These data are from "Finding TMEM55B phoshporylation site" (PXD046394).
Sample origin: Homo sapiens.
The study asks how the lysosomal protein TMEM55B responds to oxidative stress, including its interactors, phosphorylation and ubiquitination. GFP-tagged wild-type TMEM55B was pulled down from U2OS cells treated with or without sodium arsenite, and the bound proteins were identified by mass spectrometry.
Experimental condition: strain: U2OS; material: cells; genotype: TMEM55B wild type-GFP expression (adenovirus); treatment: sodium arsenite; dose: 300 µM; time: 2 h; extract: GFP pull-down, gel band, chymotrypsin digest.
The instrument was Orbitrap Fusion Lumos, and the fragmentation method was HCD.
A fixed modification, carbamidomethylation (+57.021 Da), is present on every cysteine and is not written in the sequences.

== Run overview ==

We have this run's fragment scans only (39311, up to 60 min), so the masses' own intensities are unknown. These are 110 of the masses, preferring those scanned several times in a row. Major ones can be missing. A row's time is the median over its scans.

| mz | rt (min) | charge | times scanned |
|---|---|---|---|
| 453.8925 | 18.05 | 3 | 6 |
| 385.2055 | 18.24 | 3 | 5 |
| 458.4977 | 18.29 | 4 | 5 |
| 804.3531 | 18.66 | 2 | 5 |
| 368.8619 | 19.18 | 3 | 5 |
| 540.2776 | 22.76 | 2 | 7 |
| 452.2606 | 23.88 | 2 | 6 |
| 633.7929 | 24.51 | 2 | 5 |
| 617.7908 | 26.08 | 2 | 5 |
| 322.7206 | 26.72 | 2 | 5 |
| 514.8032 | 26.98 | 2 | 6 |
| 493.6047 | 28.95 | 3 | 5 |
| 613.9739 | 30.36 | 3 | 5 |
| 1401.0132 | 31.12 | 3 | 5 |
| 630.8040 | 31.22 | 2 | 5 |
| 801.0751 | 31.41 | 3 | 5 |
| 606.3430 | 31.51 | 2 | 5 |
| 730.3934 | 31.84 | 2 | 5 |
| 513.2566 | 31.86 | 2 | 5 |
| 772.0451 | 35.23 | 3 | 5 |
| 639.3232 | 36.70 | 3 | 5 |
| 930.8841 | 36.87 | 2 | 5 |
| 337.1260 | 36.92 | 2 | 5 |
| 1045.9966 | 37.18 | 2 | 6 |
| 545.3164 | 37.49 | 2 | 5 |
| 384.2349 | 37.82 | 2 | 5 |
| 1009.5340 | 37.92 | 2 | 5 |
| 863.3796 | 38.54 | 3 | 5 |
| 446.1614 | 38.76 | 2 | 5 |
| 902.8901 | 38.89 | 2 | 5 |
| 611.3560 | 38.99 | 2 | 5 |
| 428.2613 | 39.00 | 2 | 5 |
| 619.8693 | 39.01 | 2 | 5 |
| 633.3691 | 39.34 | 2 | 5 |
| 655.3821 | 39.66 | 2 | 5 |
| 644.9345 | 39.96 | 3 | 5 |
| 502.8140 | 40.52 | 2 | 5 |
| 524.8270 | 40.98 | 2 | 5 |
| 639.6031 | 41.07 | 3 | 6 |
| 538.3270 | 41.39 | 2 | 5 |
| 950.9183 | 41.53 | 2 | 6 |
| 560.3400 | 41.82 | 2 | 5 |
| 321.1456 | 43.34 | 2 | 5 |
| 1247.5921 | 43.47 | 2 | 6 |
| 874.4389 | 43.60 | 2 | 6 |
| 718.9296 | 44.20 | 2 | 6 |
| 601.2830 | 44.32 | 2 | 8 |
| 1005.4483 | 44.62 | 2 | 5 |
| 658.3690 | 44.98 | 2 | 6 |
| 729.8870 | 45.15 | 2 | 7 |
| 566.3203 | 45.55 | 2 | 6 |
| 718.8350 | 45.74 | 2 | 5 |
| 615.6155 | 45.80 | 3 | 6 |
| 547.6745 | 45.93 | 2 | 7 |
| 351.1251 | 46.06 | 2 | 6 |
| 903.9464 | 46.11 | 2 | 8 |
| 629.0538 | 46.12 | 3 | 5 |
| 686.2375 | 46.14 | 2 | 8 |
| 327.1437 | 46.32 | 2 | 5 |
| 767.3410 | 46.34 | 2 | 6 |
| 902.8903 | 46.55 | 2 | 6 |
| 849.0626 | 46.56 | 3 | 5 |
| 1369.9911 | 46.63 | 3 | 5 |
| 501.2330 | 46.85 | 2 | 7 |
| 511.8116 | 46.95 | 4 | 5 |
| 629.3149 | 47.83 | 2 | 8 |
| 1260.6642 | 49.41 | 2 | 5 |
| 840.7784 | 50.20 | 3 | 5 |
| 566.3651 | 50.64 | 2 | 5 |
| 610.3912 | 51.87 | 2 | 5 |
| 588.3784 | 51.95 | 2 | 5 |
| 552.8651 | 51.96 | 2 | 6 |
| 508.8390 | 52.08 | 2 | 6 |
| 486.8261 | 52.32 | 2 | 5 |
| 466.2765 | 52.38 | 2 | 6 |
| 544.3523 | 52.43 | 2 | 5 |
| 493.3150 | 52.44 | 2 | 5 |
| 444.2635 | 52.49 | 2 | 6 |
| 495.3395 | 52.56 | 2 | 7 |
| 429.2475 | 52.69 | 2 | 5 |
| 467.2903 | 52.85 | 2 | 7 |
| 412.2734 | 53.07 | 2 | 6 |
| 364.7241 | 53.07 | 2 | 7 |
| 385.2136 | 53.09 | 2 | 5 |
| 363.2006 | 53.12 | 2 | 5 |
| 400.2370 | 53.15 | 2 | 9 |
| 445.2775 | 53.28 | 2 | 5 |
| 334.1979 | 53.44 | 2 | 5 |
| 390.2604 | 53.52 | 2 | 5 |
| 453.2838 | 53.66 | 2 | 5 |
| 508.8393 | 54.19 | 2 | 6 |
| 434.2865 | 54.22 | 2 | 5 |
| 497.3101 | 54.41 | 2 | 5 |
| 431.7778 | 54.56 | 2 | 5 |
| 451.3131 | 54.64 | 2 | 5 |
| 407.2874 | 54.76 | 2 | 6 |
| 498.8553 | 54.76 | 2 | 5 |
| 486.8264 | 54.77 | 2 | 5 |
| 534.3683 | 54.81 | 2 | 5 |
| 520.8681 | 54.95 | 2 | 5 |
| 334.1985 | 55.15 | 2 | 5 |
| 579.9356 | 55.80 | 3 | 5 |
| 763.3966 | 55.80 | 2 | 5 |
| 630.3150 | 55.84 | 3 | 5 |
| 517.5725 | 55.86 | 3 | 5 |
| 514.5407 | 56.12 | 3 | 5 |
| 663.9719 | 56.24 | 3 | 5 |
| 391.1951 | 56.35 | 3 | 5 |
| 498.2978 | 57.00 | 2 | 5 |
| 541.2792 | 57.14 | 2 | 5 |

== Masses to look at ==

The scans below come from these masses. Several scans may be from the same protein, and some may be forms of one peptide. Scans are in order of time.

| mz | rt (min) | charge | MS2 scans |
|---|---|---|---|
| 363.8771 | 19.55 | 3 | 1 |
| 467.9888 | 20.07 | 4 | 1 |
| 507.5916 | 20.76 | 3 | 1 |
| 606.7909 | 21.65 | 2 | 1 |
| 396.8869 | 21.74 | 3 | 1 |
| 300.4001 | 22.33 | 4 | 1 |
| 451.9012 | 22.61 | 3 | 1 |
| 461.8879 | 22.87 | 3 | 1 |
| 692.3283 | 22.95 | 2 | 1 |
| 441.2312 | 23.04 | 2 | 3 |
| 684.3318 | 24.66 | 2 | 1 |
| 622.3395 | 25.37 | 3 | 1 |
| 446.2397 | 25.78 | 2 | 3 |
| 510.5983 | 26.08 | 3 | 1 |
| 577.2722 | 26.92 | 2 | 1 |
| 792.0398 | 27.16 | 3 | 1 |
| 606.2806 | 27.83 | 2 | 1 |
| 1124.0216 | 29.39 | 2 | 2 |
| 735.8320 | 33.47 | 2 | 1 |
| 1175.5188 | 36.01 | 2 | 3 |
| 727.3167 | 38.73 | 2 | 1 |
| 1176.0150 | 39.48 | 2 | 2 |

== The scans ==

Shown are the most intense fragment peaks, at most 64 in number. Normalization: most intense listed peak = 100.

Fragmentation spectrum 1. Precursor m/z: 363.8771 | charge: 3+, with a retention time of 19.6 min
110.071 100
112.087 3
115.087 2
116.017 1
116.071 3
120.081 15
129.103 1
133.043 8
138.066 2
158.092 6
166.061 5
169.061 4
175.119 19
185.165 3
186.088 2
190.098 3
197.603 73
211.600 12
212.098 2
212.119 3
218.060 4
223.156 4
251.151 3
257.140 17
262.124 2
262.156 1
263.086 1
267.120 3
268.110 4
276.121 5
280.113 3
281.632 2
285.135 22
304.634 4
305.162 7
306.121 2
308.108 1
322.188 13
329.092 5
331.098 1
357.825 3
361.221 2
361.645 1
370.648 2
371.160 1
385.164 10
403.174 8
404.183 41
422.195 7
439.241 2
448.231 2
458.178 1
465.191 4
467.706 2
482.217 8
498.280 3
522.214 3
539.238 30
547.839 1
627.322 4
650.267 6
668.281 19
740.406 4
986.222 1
Call: LVHIEHSVR (0.99)
From: FYVE, RhoGEF and PH domain-containing protein 5 (FGD5, Q6ZNL6)
Identified fragments: y1 = 175.119, y3 = 361.221, y4 = 498.280, y5 = 627.322, y6 = 740.406, y7^2 = 439.241, y1-17 = 158.092, y5-18^2 = 305.162, a2 = 185.165, imm(H) = 110.071, imm(R-17) = 112.087
Looks chimeric with: HFHEGCFR (3+, m/z 363.83): b2 = 285.135, y2 = 322.188, b3 = 422.195, y3 = 482.217, y4 = 539.238, y5 = 668.281

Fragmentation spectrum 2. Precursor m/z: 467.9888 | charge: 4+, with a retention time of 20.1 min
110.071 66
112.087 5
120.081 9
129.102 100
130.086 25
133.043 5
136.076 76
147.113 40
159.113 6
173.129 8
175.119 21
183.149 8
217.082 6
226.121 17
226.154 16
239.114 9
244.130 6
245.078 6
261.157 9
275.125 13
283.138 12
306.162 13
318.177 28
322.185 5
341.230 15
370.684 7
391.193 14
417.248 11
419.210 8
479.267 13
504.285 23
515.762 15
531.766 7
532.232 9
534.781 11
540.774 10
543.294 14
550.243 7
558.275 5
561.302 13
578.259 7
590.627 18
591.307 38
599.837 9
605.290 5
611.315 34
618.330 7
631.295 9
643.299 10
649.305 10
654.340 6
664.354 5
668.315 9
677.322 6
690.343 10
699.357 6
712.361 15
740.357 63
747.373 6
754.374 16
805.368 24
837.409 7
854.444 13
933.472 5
Call: VPLREDEPKDEGSVGNK (0.99)
From: FYVE, RhoGEF and PH domain-containing protein 5 (FGD5, Q6ZNL6)
Identified fragments: y1 = 147.113, y2 = 261.157, y3 = 318.177, y4 = 417.248, y5 = 504.285, y6 = 561.302, y7 = 690.343, y8 = 805.368, y9 = 933.472, y10^2 = 515.762, y15^3 = 558.275, y16^3 = 590.627, y1-18 = 129.102, y1-17 = 130.086, y2-17 = 244.130, y6-18 = 543.294, internal PLRED = 611.315, internal PLREDE = 740.357, imm(R-17) = 112.087
Looks chimeric with: HHTSSVYSISER (3+, m/z 468.23): y1 = 175.119, b2 = 275.125, y3 = 391.193, y5 = 591.307, b6 = 649.305, y6 = 754.374

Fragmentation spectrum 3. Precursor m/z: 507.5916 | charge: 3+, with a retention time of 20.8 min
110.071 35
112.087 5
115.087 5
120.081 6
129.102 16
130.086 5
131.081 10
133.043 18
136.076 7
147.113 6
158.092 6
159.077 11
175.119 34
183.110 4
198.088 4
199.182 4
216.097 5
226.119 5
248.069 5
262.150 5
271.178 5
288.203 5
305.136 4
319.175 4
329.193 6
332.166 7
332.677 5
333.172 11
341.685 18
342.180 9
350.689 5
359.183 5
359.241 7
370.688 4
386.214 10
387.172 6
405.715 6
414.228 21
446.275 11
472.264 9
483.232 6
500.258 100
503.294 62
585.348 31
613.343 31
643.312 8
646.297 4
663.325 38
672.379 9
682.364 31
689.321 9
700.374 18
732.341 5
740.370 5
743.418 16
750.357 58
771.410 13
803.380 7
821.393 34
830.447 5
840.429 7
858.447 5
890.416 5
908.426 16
Call: RATGNLSASCGSALR (0.99)
From: RUN and FYVE domain-containing protein 1 (RUFY1, Q96T51)
Identified fragments: y1 = 175.119, y2 = 288.203, y3 = 359.241, y4 = 446.275, y5 = 503.294, y6 = 663.325, y6^2 = 332.166, y7 = 750.357, y8 = 821.393, y9 = 908.426, b3 = 329.193, b4 = 386.214, b5 = 500.258, b6 = 613.343, b7 = 700.374, b7^2 = 350.689, b8 = 771.410, b9 = 858.447, y1-17 = 158.092, y2-17 = 271.178, y6-17 = 646.297, y7-18 = 732.341, y8-18 = 803.380, y9-18 = 890.416, b5-17 = 483.232, b7-18 = 682.364, b7-18^2 = 341.685, b7-17^2 = 342.180, b9-18 = 840.429, a5 = 472.264, a6 = 585.348, a7 = 672.379, a8 = 743.418, a9 = 830.447, internal TG-28 = 131.081, internal TG = 159.077, internal GSA-18 = 198.088, internal GSA = 216.097, internal SC = 248.069, imm(R-17) = 112.087, imm(C(cam)) = 133.043

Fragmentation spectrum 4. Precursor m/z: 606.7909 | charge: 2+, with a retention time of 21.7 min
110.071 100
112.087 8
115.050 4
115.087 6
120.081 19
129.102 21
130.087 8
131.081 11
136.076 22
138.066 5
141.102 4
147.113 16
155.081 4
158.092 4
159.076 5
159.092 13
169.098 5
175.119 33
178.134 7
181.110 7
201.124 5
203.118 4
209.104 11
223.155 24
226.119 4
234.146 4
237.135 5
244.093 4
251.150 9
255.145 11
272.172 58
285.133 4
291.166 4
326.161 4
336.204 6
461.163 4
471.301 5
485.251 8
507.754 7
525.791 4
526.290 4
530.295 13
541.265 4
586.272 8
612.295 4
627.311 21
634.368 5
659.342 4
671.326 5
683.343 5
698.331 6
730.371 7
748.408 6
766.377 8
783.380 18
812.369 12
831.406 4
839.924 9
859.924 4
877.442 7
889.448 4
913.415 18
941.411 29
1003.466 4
Call: GGEWRPEEPR (0.99)
From: Isoform 2 of Protein RUFY3 (RUFY3, Q7L099-2)
Identified fragments: y1 = 175.119, y2 = 272.172, y5 = 627.311, y7^2 = 485.251, b2 = 115.050, b3 = 244.093, b5 = 586.272, b7 = 812.369, b8 = 941.411, y1-17 = 158.092, y2-17 = 255.145, y6-17 = 766.377, a8 = 913.415, imm(R-17) = 112.087, imm(W) = 159.092

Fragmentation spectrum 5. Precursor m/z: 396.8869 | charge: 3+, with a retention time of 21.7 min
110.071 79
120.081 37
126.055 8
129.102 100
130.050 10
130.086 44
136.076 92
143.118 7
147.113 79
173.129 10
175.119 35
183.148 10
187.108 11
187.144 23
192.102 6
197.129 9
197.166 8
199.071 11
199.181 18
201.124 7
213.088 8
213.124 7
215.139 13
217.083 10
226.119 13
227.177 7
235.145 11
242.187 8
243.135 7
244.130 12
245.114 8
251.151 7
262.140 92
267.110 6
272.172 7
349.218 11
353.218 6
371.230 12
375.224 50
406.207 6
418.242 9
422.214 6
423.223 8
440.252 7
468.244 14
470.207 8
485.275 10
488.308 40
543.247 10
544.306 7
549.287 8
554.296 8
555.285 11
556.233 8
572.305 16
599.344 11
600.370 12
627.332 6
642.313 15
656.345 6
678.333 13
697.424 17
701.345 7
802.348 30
Call: KIENSELLDK (0.99)
From: Zinc finger CCCH-type antiviral protein 1 (ZC3HAV1, Q7Z2W4)
Identified fragments: y1 = 147.113, y2 = 262.140, y3 = 375.224, y4 = 488.308, b2 = 242.187, b3 = 371.230, b4 = 485.275, b5 = 572.305, b6 = 701.345, y1-18 = 129.102, y1-17 = 130.086, y2-18 = 244.130, y2-17 = 245.114, y5-18 = 599.344, b3-18 = 353.218, b4-17 = 468.244, b5-18 = 554.296, a5 = 544.306

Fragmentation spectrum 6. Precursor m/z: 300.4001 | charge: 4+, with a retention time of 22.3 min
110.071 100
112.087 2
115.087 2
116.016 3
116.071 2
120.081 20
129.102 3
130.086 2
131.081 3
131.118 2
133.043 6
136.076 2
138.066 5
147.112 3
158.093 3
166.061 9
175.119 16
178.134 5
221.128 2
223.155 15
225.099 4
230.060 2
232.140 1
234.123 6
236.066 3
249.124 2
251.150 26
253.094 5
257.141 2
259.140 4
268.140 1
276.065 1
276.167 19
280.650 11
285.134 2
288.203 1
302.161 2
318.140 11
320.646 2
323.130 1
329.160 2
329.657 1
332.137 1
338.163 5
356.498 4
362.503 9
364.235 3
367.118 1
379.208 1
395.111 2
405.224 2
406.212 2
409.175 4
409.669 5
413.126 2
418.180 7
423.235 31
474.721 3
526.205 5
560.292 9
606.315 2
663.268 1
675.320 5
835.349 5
Call: LHICDHFTR (0.99)
From: Zinc finger CCCH-type antiviral protein 1 (ZC3HAV1, Q7Z2W4)
Identified fragments: y1 = 175.119, y2 = 276.167, y3 = 423.235, y4 = 560.292, y4^2 = 280.650, y5 = 675.320, y5^2 = 338.163, y6 = 835.349, y6^2 = 418.180, y7^2 = 474.721, y8^3 = 362.503, b2 = 251.150, b3 = 364.235, y1-17 = 158.093, y2-17 = 259.140, y3-18 = 405.224, y3-17 = 406.212, y5-18^2 = 329.160, y6-18^2 = 409.175, y6-17^2 = 409.669, a2 = 223.155, internal FT-28 = 221.128, internal DH-28 = 225.099, internal FT = 249.124, internal DH = 253.094, internal HF-28 = 257.141, internal CD = 276.065, internal HF = 285.134, internal CDH = 413.126, internal HICD = 526.205, imm(H) = 110.071, imm(R-17) = 112.087, imm(F) = 120.081, imm(C(cam)) = 133.043

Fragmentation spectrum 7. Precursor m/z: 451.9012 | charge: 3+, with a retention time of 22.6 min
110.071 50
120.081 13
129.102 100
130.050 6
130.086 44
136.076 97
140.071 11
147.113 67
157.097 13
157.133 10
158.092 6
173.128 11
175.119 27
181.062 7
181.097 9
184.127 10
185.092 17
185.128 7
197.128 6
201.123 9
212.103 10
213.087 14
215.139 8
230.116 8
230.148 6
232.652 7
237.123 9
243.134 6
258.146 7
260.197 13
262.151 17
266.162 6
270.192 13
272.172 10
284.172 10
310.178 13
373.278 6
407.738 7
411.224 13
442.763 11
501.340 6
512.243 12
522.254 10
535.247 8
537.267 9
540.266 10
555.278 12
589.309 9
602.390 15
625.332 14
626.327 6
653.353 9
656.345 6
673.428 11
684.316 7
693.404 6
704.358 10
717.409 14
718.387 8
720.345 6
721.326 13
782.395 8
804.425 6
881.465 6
Call: QDTKVELETYK (0.95); else QTDKVELETYK (0.05)
From: RUN and FYVE domain-containing protein 1 (RUFY1, Q96T51)
Identified fragments for the leading candidate: y1 = 147.113, y2 = 310.178, y3 = 411.224, y4 = 540.266, y5 = 653.353, y6 = 782.395, y7 = 881.465, b4^2 = 237.123, y1-18 = 129.102, y1-17 = 130.086, y4-18 = 522.254, b5-17 = 555.278, b6-17 = 684.316, imm(Y) = 136.076

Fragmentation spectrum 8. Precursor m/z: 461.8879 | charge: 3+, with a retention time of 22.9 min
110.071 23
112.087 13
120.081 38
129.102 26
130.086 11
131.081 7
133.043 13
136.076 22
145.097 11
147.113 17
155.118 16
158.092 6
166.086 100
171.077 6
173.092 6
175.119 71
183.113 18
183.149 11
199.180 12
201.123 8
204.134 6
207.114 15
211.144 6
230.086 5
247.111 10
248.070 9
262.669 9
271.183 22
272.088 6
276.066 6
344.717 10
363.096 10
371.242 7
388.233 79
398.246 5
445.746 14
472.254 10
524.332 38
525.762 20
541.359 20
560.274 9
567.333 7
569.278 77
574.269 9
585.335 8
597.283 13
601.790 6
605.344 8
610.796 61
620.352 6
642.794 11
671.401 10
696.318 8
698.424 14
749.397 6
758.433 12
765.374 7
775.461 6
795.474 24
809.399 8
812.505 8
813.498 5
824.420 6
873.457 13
Call: VM(ox)SCDSFPIRR (0.99)
From: Zinc finger CCCH-type antiviral protein 1 (ZC3HAV1, Q7Z2W4)
Identified fragments: y1 = 175.119, y4 = 541.359, y4^2 = 271.183, y5^2 = 344.717, y6 = 775.461, y6^2 = 388.233, y7^2 = 445.746, y8^2 = 525.762, y9^2 = 569.278, y10^2 = 642.794, b2 = 247.111, y1-17 = 158.092, y4-17 = 524.332, y4-17^2 = 262.669, y5-17 = 671.401, y6-17 = 758.433, y7-17 = 873.457, y9-18^2 = 560.274, y10-64^2 = 610.796, b2-64 = 183.113, internal PI-28 = 183.149, internal PI = 211.144, internal SC = 248.070, internal CD = 276.066, internal SCD = 363.096, imm(R-17) = 112.087, imm(F) = 120.081, imm(C(cam)) = 133.043

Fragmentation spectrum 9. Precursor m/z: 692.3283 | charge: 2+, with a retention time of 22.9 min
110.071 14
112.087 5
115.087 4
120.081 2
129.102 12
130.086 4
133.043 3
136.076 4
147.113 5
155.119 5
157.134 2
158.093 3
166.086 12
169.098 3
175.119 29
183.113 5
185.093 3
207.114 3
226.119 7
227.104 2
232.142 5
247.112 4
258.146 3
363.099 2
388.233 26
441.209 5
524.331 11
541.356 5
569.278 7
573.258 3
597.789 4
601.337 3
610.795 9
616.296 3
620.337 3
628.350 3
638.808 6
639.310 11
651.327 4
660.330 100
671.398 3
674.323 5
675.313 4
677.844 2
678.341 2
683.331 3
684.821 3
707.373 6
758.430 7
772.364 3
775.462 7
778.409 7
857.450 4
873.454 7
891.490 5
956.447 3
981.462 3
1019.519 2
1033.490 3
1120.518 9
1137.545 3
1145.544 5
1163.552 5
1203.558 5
The same neutral mass as scan 8, in a different charge state and at about the same time. Shared peaks include scan 8's b2, y1, y4, y6, y6^2 and y9^2.
Call: VM(ox)SCDSFPIRR (0.90)
From: Zinc finger CCCH-type antiviral protein 1 (ZC3HAV1, Q7Z2W4)
Identified fragments: y1 = 175.119, y4 = 541.356, y6 = 775.462, y6^2 = 388.233, y9 = 1137.545, y9^2 = 569.278, b2 = 247.112, y1-17 = 158.093, y4-17 = 524.331, y5-17 = 671.398, y6-17 = 758.430, y7-17 = 873.454, y8-17 = 1033.490, y9-17 = 1120.518, b2-64 = 183.113, b10-64 = 1145.544, precursor-64^2 = 660.330, precursor-18^2 = 683.331, internal SCD = 363.099, imm(R-17) = 112.087, imm(F) = 120.081, imm(C(cam)) = 133.043

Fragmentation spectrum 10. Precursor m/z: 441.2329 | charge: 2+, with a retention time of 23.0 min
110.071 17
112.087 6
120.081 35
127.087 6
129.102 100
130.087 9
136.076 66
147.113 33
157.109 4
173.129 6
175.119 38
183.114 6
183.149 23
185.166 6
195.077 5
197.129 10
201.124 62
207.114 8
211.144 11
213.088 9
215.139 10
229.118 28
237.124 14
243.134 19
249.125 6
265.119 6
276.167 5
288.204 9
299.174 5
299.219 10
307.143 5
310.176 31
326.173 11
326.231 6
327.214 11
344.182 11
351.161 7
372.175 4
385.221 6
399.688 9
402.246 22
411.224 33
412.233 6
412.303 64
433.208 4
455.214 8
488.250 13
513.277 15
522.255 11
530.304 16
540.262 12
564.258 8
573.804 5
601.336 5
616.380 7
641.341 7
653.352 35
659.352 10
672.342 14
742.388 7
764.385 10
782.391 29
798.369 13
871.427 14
Relative to scan 7, the neutral mass is about 472.23 Da lighter. The peaks in common include scan 7's y1, y2, y3, y4, y5 and y6.
Call: VELETYK (0.99)
From: RUN and FYVE domain-containing protein 1 (RUFY1, Q96T51)
Identified fragments: y1 = 147.113, y2 = 310.176, y3 = 411.224, y4 = 540.262, y5 = 653.352, y6 = 782.391, b2 = 229.118, y1-18 = 129.102, y1-17 = 130.087, y4-18 = 522.255, y6-18 = 764.385, a2 = 201.124, internal LET-18 = 326.173, internal LET = 344.182, internal ELE = 372.175, imm(Y) = 136.076

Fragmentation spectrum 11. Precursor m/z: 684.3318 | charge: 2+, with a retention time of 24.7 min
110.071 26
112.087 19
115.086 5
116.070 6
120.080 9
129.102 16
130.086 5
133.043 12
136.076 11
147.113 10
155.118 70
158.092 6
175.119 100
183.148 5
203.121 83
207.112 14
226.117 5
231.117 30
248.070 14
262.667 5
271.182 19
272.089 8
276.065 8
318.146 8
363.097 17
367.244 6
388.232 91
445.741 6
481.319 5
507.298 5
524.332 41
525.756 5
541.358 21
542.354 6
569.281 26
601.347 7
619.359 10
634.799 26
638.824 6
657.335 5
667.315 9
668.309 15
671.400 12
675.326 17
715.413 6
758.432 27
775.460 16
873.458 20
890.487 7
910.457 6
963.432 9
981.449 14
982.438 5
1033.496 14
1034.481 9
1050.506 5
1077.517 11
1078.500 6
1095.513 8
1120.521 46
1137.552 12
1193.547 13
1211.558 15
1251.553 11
Against scan 8, the neutral mass is about 15.99 Da lighter. Shared peaks include scan 8's y1, y4, y6, y6^2, y7^2, y8^2 and y9^2. Moved by the same mass, divided by the ion's charge: scan 8's b2 to 231.117, y10^2 to 634.799.
Call: VMSCDSFPIRR (0.99)
From: Zinc finger CCCH-type antiviral protein 1 (ZC3HAV1, Q7Z2W4)
Identified fragments: y1 = 175.119, y4 = 541.358, y6 = 775.460, y6^2 = 388.232, y7 = 890.487, y7^2 = 445.741, y8 = 1050.506, y8^2 = 525.756, y9 = 1137.552, y9^2 = 569.281, y10^2 = 634.799, b2 = 231.117, b3 = 318.146, b10 = 1193.547, y1-17 = 158.092, y4-17 = 524.332, y5-17 = 671.400, y6-17 = 758.432, y7-17 = 873.458, y8-17 = 1033.496, y9-17 = 1120.521, y10-17 = 1251.553, a2 = 203.121, precursor-18^2 = 675.326, internal SC = 248.070, internal CD = 276.065, internal SCD = 363.097, internal PIR = 367.244, imm(R-17) = 112.087, imm(F) = 120.080, imm(C(cam)) = 133.043

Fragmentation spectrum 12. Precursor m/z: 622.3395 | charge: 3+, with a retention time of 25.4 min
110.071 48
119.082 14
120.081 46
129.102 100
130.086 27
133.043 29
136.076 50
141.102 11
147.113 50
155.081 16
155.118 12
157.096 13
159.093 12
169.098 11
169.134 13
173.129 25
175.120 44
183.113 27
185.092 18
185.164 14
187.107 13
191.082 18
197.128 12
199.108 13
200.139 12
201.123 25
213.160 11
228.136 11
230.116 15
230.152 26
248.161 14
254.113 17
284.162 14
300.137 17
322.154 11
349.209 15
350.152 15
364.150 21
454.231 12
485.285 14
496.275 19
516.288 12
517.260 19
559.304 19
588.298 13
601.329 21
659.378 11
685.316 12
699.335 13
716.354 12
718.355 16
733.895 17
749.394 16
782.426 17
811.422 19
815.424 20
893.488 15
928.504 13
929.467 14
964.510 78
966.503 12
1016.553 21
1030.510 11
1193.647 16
Call: LSTPSSVTKPANSVFTTK (0.99)
From: Zinc finger CCCH-type antiviral protein 1 (ZC3HAV1, Q7Z2W4)
Identified fragments: y1 = 147.113, y2 = 248.161, y3 = 349.209, y4 = 496.275, y9 = 964.510, y11 = 1193.647, y14^2 = 733.895, y15^2 = 782.426, b2 = 201.123, y1-18 = 129.102, y1-17 = 130.086, y2-18 = 230.152, b2-18 = 183.113, b3-18 = 284.162, a2 = 173.129, imm(F) = 120.081

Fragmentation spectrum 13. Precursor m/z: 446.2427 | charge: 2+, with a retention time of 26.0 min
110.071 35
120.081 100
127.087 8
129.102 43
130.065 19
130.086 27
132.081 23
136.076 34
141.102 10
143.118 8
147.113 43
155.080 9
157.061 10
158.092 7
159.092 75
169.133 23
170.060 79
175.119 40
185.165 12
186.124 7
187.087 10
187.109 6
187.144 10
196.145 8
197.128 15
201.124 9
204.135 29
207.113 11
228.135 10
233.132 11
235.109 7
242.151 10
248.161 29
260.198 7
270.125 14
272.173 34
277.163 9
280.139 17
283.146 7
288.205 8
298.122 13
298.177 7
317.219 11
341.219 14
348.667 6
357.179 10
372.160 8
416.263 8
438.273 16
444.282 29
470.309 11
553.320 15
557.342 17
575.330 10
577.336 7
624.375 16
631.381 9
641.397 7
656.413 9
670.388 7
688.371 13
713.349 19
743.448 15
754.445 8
Call: WQM(ox)LIGK (0.99)
From: Zinc finger CCCH-type antiviral protein 1 (ZC3HAV1, Q7Z2W4)
Identified fragments: y1 = 147.113, y2 = 204.135, y3 = 317.219, y5 = 577.336, y1-18 = 129.102, y1-17 = 130.086, y2-18 = 186.124, y2-17 = 187.109, y6-64 = 641.397, y6-17 = 688.371, b2-17 = 298.122, imm(W) = 159.092
Looks chimeric with: AAHIFNEALVCHQIR (4+, m/z 445.48): y1 = 175.119, b3 = 280.139, y2 = 288.205, y3 = 416.263, y4 = 553.320, y5 = 713.349

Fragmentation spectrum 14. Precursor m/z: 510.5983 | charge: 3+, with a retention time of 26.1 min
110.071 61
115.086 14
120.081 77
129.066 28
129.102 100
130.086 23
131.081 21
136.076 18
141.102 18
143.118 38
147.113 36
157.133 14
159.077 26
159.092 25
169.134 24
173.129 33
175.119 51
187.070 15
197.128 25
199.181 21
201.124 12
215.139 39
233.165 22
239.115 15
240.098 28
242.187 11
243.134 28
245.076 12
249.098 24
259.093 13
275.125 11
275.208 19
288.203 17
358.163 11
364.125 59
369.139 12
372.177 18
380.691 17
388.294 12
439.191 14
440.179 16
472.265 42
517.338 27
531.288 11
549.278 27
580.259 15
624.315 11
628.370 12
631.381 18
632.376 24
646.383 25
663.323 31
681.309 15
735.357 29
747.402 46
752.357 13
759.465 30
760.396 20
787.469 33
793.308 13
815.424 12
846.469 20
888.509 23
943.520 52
Call: ASLEDAPVDDLTRK (0.99)
From: Zinc finger CCCH-type antiviral protein 1 (ZC3HAV1, Q7Z2W4)
Identified fragments: y1 = 147.113, y5 = 632.376, y6 = 747.402, y7 = 846.469, y8 = 943.520, y8^2 = 472.265, b2 = 159.077, y1-18 = 129.102, y1-17 = 130.086, a2 = 131.081

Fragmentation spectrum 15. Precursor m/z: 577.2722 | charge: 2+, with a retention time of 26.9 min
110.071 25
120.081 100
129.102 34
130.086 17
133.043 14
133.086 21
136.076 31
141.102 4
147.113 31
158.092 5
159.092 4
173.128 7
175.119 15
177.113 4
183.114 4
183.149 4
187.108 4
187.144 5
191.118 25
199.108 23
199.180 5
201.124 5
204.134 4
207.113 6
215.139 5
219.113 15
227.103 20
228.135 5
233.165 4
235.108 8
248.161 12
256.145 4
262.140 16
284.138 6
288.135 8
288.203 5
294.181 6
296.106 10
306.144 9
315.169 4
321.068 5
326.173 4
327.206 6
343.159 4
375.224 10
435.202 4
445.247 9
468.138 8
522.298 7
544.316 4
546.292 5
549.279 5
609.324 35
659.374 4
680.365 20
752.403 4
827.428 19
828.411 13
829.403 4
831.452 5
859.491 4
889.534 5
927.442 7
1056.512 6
Call: PEVCCFITK (0.95)
From: Zinc finger CCCH-type antiviral protein 1 (ZC3HAV1, Q7Z2W4)
Identified fragments: y1 = 147.113, y2 = 248.161, y7 = 927.442, b2 = 227.103, b3 = 326.173, y1-18 = 129.102, y1-17 = 130.086, a2 = 199.108, internal CCF = 468.138, imm(F) = 120.081, imm(C(cam)) = 133.043

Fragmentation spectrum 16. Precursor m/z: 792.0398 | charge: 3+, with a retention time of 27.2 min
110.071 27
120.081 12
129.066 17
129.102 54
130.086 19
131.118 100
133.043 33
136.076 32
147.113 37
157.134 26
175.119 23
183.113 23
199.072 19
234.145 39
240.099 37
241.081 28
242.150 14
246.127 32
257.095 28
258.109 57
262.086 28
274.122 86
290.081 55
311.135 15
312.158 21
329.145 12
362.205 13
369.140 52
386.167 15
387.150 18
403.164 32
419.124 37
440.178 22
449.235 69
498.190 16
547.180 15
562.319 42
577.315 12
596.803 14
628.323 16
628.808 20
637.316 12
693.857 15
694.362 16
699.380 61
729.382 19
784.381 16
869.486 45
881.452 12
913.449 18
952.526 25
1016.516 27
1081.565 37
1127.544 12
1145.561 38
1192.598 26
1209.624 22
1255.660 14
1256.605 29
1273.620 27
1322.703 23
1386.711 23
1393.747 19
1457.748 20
Call: ICEEQEQALQEM(ox)GLHLSQSK (0.99)
From: RUN and FYVE domain-containing protein 1 (RUFY1, Q96T51)
Identified fragments: y1 = 147.113, y2 = 234.145, y3 = 362.205, y4 = 449.235, y5 = 562.319, y6 = 699.380, y8 = 869.486, y9 = 1016.516, y10 = 1145.561, y11 = 1273.620, y11^2 = 637.316, y12 = 1386.711, y12^2 = 693.857, y13 = 1457.748, y13^2 = 729.382, b2 = 274.122, b3 = 403.164, y1-18 = 129.102, y1-17 = 130.086, y9-64 = 952.526, y10-64 = 1081.565, y10-18 = 1127.544, y11-64 = 1209.624, y11-17 = 1256.605, y11-17^2 = 628.808, y12-64 = 1322.703, y13-64 = 1393.747, y16-17^2 = 913.449, a2 = 246.127, internal EQ-18 = 240.099, internal LQ = 242.150, internal EQ = 258.109, internal CE-28 = 262.086, internal CE = 290.081, internal EQA-18 = 311.135, internal EQA = 329.145, internal EEQ-18 = 369.140, internal QEQ = 386.167, internal EEQ = 387.150, internal CEE = 419.124, internal CEEQ = 547.180, imm(H) = 110.071, imm(C(cam)) = 133.043, y12^2 iso1 = 694.362

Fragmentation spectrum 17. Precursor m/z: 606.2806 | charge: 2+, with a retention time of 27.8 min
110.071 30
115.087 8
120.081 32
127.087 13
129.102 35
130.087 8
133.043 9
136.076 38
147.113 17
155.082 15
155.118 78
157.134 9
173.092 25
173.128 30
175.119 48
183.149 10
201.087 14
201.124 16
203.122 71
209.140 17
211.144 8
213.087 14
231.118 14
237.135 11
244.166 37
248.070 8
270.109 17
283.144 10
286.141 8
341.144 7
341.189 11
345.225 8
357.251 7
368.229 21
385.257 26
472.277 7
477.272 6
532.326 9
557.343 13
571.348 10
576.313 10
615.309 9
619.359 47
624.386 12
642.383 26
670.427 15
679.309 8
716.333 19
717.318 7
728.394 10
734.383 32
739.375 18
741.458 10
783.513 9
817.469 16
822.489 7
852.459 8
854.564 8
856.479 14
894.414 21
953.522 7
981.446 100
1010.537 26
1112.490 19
Against scan 11, this peptide measures about 156.10 Da lighter. The peaks in common include scan 11's b2 and y1. Moved by the same mass: scan 11's y4 to 385.257 (y3 here), y6 to 619.359 (y5 here), y7 to 734.383 (y6 here), y8 to 894.414 (y7 here), y9 to 981.446 (y8 here).
Call: VMSCDSFPIR (0.99)
From: Zinc finger CCCH-type antiviral protein 1 (ZC3HAV1, Q7Z2W4)
Identified fragments: y1 = 175.119, y3 = 385.257, y4 = 532.326, y5 = 619.359, y6 = 734.383, y7 = 894.414, y8 = 981.446, y9 = 1112.490, b2 = 231.118, y3-17 = 368.229, a2 = 203.122, imm(F) = 120.081, imm(C(cam)) = 133.043

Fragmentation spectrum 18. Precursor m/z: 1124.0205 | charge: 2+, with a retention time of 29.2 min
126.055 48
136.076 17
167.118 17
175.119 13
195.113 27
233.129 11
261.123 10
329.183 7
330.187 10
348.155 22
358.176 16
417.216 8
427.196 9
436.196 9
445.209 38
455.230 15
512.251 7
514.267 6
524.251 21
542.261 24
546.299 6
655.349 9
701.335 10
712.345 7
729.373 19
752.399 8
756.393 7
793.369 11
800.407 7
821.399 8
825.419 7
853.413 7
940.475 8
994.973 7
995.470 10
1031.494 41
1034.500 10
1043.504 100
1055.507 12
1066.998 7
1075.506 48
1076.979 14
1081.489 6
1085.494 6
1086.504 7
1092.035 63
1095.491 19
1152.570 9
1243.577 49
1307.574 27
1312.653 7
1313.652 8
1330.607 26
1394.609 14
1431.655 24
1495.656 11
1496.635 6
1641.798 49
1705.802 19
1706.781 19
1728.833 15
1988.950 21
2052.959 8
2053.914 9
Call: KNSNVDSSYLESLYQSCPR (0.60); else HPRSHHEDRAGHGHSAESSR (0.15)
From: Zinc finger CCCH-type antiviral protein 1 (ZC3HAV1, Q7Z2W4), if the peptide is right
Identified fragments for the leading candidate: y1 = 175.119, b15 = 1728.833, b4-17 = 427.196, b12-17 = 1307.574, imm(Y) = 136.076

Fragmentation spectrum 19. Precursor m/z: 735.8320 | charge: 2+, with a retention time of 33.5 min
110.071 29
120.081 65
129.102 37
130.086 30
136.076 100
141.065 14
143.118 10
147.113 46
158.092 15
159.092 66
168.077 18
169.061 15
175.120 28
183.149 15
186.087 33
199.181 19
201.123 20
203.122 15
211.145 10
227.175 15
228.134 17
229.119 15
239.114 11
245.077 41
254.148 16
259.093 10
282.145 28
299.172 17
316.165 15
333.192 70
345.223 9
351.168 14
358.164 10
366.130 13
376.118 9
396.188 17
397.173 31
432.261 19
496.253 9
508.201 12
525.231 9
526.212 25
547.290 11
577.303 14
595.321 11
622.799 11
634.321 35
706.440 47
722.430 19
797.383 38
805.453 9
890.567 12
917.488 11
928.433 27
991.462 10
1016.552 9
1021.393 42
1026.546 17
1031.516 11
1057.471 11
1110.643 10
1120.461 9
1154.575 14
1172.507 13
Call: QGLDEMYSDVWK (0.99)
From: RUN and FYVE domain-containing protein 1 (RUFY1, Q96T51)
Identified fragments: y1 = 147.113, y2 = 333.192, y3 = 432.261, y4 = 547.290, y5 = 634.321, y6 = 797.383, y7 = 928.433, y8 = 1057.471, y9 = 1172.507, b2 = 186.087, b3 = 299.172, y1-18 = 129.102, y1-17 = 130.086, y2-17 = 316.165, b2-18 = 168.077, b2-17 = 169.061, b3-17 = 282.145, b4-18 = 396.188, b4-17 = 397.173, b5-18 = 525.231, b5-17 = 526.212, b9-18 = 1021.393, b10-18 = 1120.461, a2 = 158.092, internal LD-28 = 201.123, internal LD = 229.119, internal DE = 245.077, internal LDE = 358.164, internal YSD = 366.130, internal DEM = 376.118, imm(Y) = 136.076, imm(W) = 159.092

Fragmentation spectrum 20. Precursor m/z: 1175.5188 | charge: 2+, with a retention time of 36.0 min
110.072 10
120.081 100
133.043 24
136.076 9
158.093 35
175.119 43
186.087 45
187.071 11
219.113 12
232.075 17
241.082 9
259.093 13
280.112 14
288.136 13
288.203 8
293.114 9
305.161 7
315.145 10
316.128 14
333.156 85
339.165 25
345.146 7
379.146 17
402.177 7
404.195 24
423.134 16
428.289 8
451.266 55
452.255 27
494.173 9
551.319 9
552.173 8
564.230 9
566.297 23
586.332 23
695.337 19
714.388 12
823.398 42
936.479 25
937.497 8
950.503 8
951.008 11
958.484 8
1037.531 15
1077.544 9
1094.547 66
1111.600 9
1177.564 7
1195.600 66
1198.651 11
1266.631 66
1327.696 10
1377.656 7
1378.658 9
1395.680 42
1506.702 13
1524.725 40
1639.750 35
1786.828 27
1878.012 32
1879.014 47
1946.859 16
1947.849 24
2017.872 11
Call: NAFACFDEEATGTIQEDYLR (0.99)
From: Myosin regulatory light chain 12A (MYL12A, P19105) (or a close relative)
Identified fragments: y1 = 175.119, y2 = 288.203, y3 = 451.266, y4 = 566.297, y5 = 695.337, y6 = 823.398, y7 = 936.479, y8 = 1037.531, y9 = 1094.547, y10 = 1195.600, y11 = 1266.631, y12 = 1395.680, y13 = 1524.725, y14 = 1639.750, y15 = 1786.828, y16 = 1946.859, y17 = 2017.872, b2 = 186.087, b3 = 333.156, b4 = 404.195, b5 = 564.230, y12-18 = 1377.656, y12-17 = 1378.658, y13-18 = 1506.702, b3-18 = 315.145, b3-17 = 316.128, a2 = 158.093, a3 = 305.161, internal AF = 219.113, internal AC = 232.075, internal EE-18 = 241.082, internal EE = 259.093, internal FAC = 379.146, internal CFD = 423.134, internal ACFD = 494.173, imm(F) = 120.081, imm(C(cam)) = 133.043, imm(Y) = 136.076, y16 iso1 = 1947.849

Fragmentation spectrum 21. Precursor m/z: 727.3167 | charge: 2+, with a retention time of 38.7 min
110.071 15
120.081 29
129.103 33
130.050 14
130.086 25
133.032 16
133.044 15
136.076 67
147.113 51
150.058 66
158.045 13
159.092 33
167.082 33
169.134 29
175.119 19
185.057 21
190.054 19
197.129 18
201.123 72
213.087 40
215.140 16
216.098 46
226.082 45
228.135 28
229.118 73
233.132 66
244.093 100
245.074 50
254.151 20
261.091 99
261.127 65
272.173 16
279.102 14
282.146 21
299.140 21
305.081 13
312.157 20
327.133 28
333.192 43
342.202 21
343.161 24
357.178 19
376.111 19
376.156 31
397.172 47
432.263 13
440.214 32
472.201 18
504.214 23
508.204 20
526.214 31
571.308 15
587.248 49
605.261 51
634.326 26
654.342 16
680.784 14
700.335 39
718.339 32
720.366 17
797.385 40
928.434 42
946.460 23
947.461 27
Against scan 19, this peptide measures about 17.03 Da lighter. The peaks in common include scan 19's y1, y2, y3, y5, y6 and y7. Shifted by that mass: scan 19's b3 to 282.146.
Call: (pyro)-QGLDEMYSDVWK (0.99)
From: RUN and FYVE domain-containing protein 1 (RUFY1, Q96T51)
Identified fragments: y1 = 147.113, y2 = 333.192, y3 = 432.263, y5 = 634.326, y6 = 797.385, y7 = 928.434, b3 = 282.146, b4 = 397.172, b5 = 526.214, y1-18 = 129.103, y1-17 = 130.086, b5-18 = 508.204, a3 = 254.151, imm(Y) = 136.076, imm(W) = 159.092
Looks chimeric with: M(ox)LDQTLLDLNEM (2+, m/z 726.34): y1 = 150.058, b2 = 261.127, y2 = 279.102, b3 = 376.156, b4 = 504.214, b5 = 605.261, b8 = 946.460

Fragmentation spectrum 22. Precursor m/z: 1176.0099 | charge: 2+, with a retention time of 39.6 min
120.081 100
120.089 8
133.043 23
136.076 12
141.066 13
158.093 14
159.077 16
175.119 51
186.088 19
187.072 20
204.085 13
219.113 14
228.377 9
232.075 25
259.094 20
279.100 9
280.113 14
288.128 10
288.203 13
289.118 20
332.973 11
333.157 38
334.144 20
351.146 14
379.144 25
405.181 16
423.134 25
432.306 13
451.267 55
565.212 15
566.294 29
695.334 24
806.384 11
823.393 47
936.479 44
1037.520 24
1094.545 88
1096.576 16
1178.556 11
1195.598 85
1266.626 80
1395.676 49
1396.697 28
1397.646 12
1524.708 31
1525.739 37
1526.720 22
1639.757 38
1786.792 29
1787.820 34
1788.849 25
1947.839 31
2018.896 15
Against scan 20, the neutral mass is about 0.98 Da heavier. Recurring here: that scan's y8, y9, y10, y11, y12, y13, y14 and y15. Moved by the same mass: that scan's b2 to 187.072, b3 to 334.144, b4 to 405.181, b5 to 565.212.
Call: N(deam)AFACFDEEATGTIQEDYLR (0.85)
From: Myosin regulatory light chain 12A (MYL12A, P19105) (or a close relative)
Identified fragments: y1 = 175.119, y2 = 288.203, y3 = 451.267, y4 = 566.294, y5 = 695.334, y6 = 823.393, y7 = 936.479, y8 = 1037.520, y9 = 1094.545, y10 = 1195.598, y11 = 1266.626, y12 = 1395.676, y13 = 1524.708, y14 = 1639.757, y15 = 1786.792, b2 = 187.072, b3 = 334.144, b4 = 405.181, b5 = 565.212, y1-17 = 158.093, y10-17 = 1178.556, a2 = 159.077, internal AF = 219.113, internal AC = 232.075, internal EE = 259.094, internal DY = 279.100, internal FAC = 379.144, internal CFD = 423.134, imm(F) = 120.081, imm(C(cam)) = 133.043, imm(Y) = 136.076

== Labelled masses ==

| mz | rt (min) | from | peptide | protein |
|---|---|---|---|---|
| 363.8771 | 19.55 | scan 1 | LVHIEHSVR | FGD5 |
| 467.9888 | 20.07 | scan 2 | VPLREDEPKDEGSVGNK | FGD5 |
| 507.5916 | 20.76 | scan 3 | RATGNLSASCGSALR | RUFY1 |
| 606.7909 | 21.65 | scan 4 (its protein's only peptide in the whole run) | GGEWRPEEPR | RUFY3 (rests on one peptide) |
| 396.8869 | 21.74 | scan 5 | KIENSELLDK | ZC3HAV1 |
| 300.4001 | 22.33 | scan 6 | LHICDHFTR | ZC3HAV1 |
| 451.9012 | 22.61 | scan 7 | QDTKVELETYK | RUFY1 |
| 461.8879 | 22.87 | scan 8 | VM(ox)SCDSFPIRR | ZC3HAV1 |
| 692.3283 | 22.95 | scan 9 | VM(ox)SCDSFPIRR | ZC3HAV1 |
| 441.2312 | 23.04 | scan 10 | VELETYK | RUFY1 |
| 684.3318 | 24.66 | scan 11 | VMSCDSFPIRR | ZC3HAV1 |
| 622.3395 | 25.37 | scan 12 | LSTPSSVTKPANSVFTTK | ZC3HAV1 |
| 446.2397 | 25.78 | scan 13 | WQM(ox)LIGK | ZC3HAV1 |
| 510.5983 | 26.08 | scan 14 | ASLEDAPVDDLTRK | ZC3HAV1 |
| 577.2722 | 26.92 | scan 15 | PEVCCFITK | ZC3HAV1 |
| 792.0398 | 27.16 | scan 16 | ICEEQEQALQEM(ox)GLHLSQSK | RUFY1 |
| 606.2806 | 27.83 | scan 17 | VMSCDSFPIR | ZC3HAV1 |
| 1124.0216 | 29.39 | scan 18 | KNSNVDSSYLESLYQSCPR (uncertain) | ZC3HAV1, if the peptide is right |
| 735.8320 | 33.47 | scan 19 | QGLDEMYSDVWK | RUFY1 |
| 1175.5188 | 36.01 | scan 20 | NAFACFDEEATGTIQEDYLR | MYL12A (or a close relative) |
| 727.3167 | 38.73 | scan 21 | (pyro)-QGLDEMYSDVWK | RUFY1 |
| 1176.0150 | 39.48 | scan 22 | N(deam)AFACFDEEATGTIQEDYLR | MYL12A (or a close relative) |

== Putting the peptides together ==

- Scans 1 and 2: 2 peptides of FYVE, RhoGEF and PH domain-containing protein 5 (FGD5, Q6ZNL6). These scans cover residues 71-87 and 1094-1102 of its 1462 residues.
- Scans 3, 7, 10, 16, 19 and 21: 5 peptides of RUN and FYVE domain-containing protein 1 (RUFY1, Q96T51). These scans cover residues 72-86, 380-390, 394-405 and 602-621 of its 708 residues.
- Scans 5, 6, 8, 9, 11, 12, 13, 14, 15 and 17: 8 peptides of Zinc finger CCCH-type antiviral protein 1 (ZC3HAV1, Q7Z2W4). These scans cover residues 4-12, 171-179, 283-296, 538-544, 578-606 and 761-770 of its 902 residues. Scan 18 may belong here too.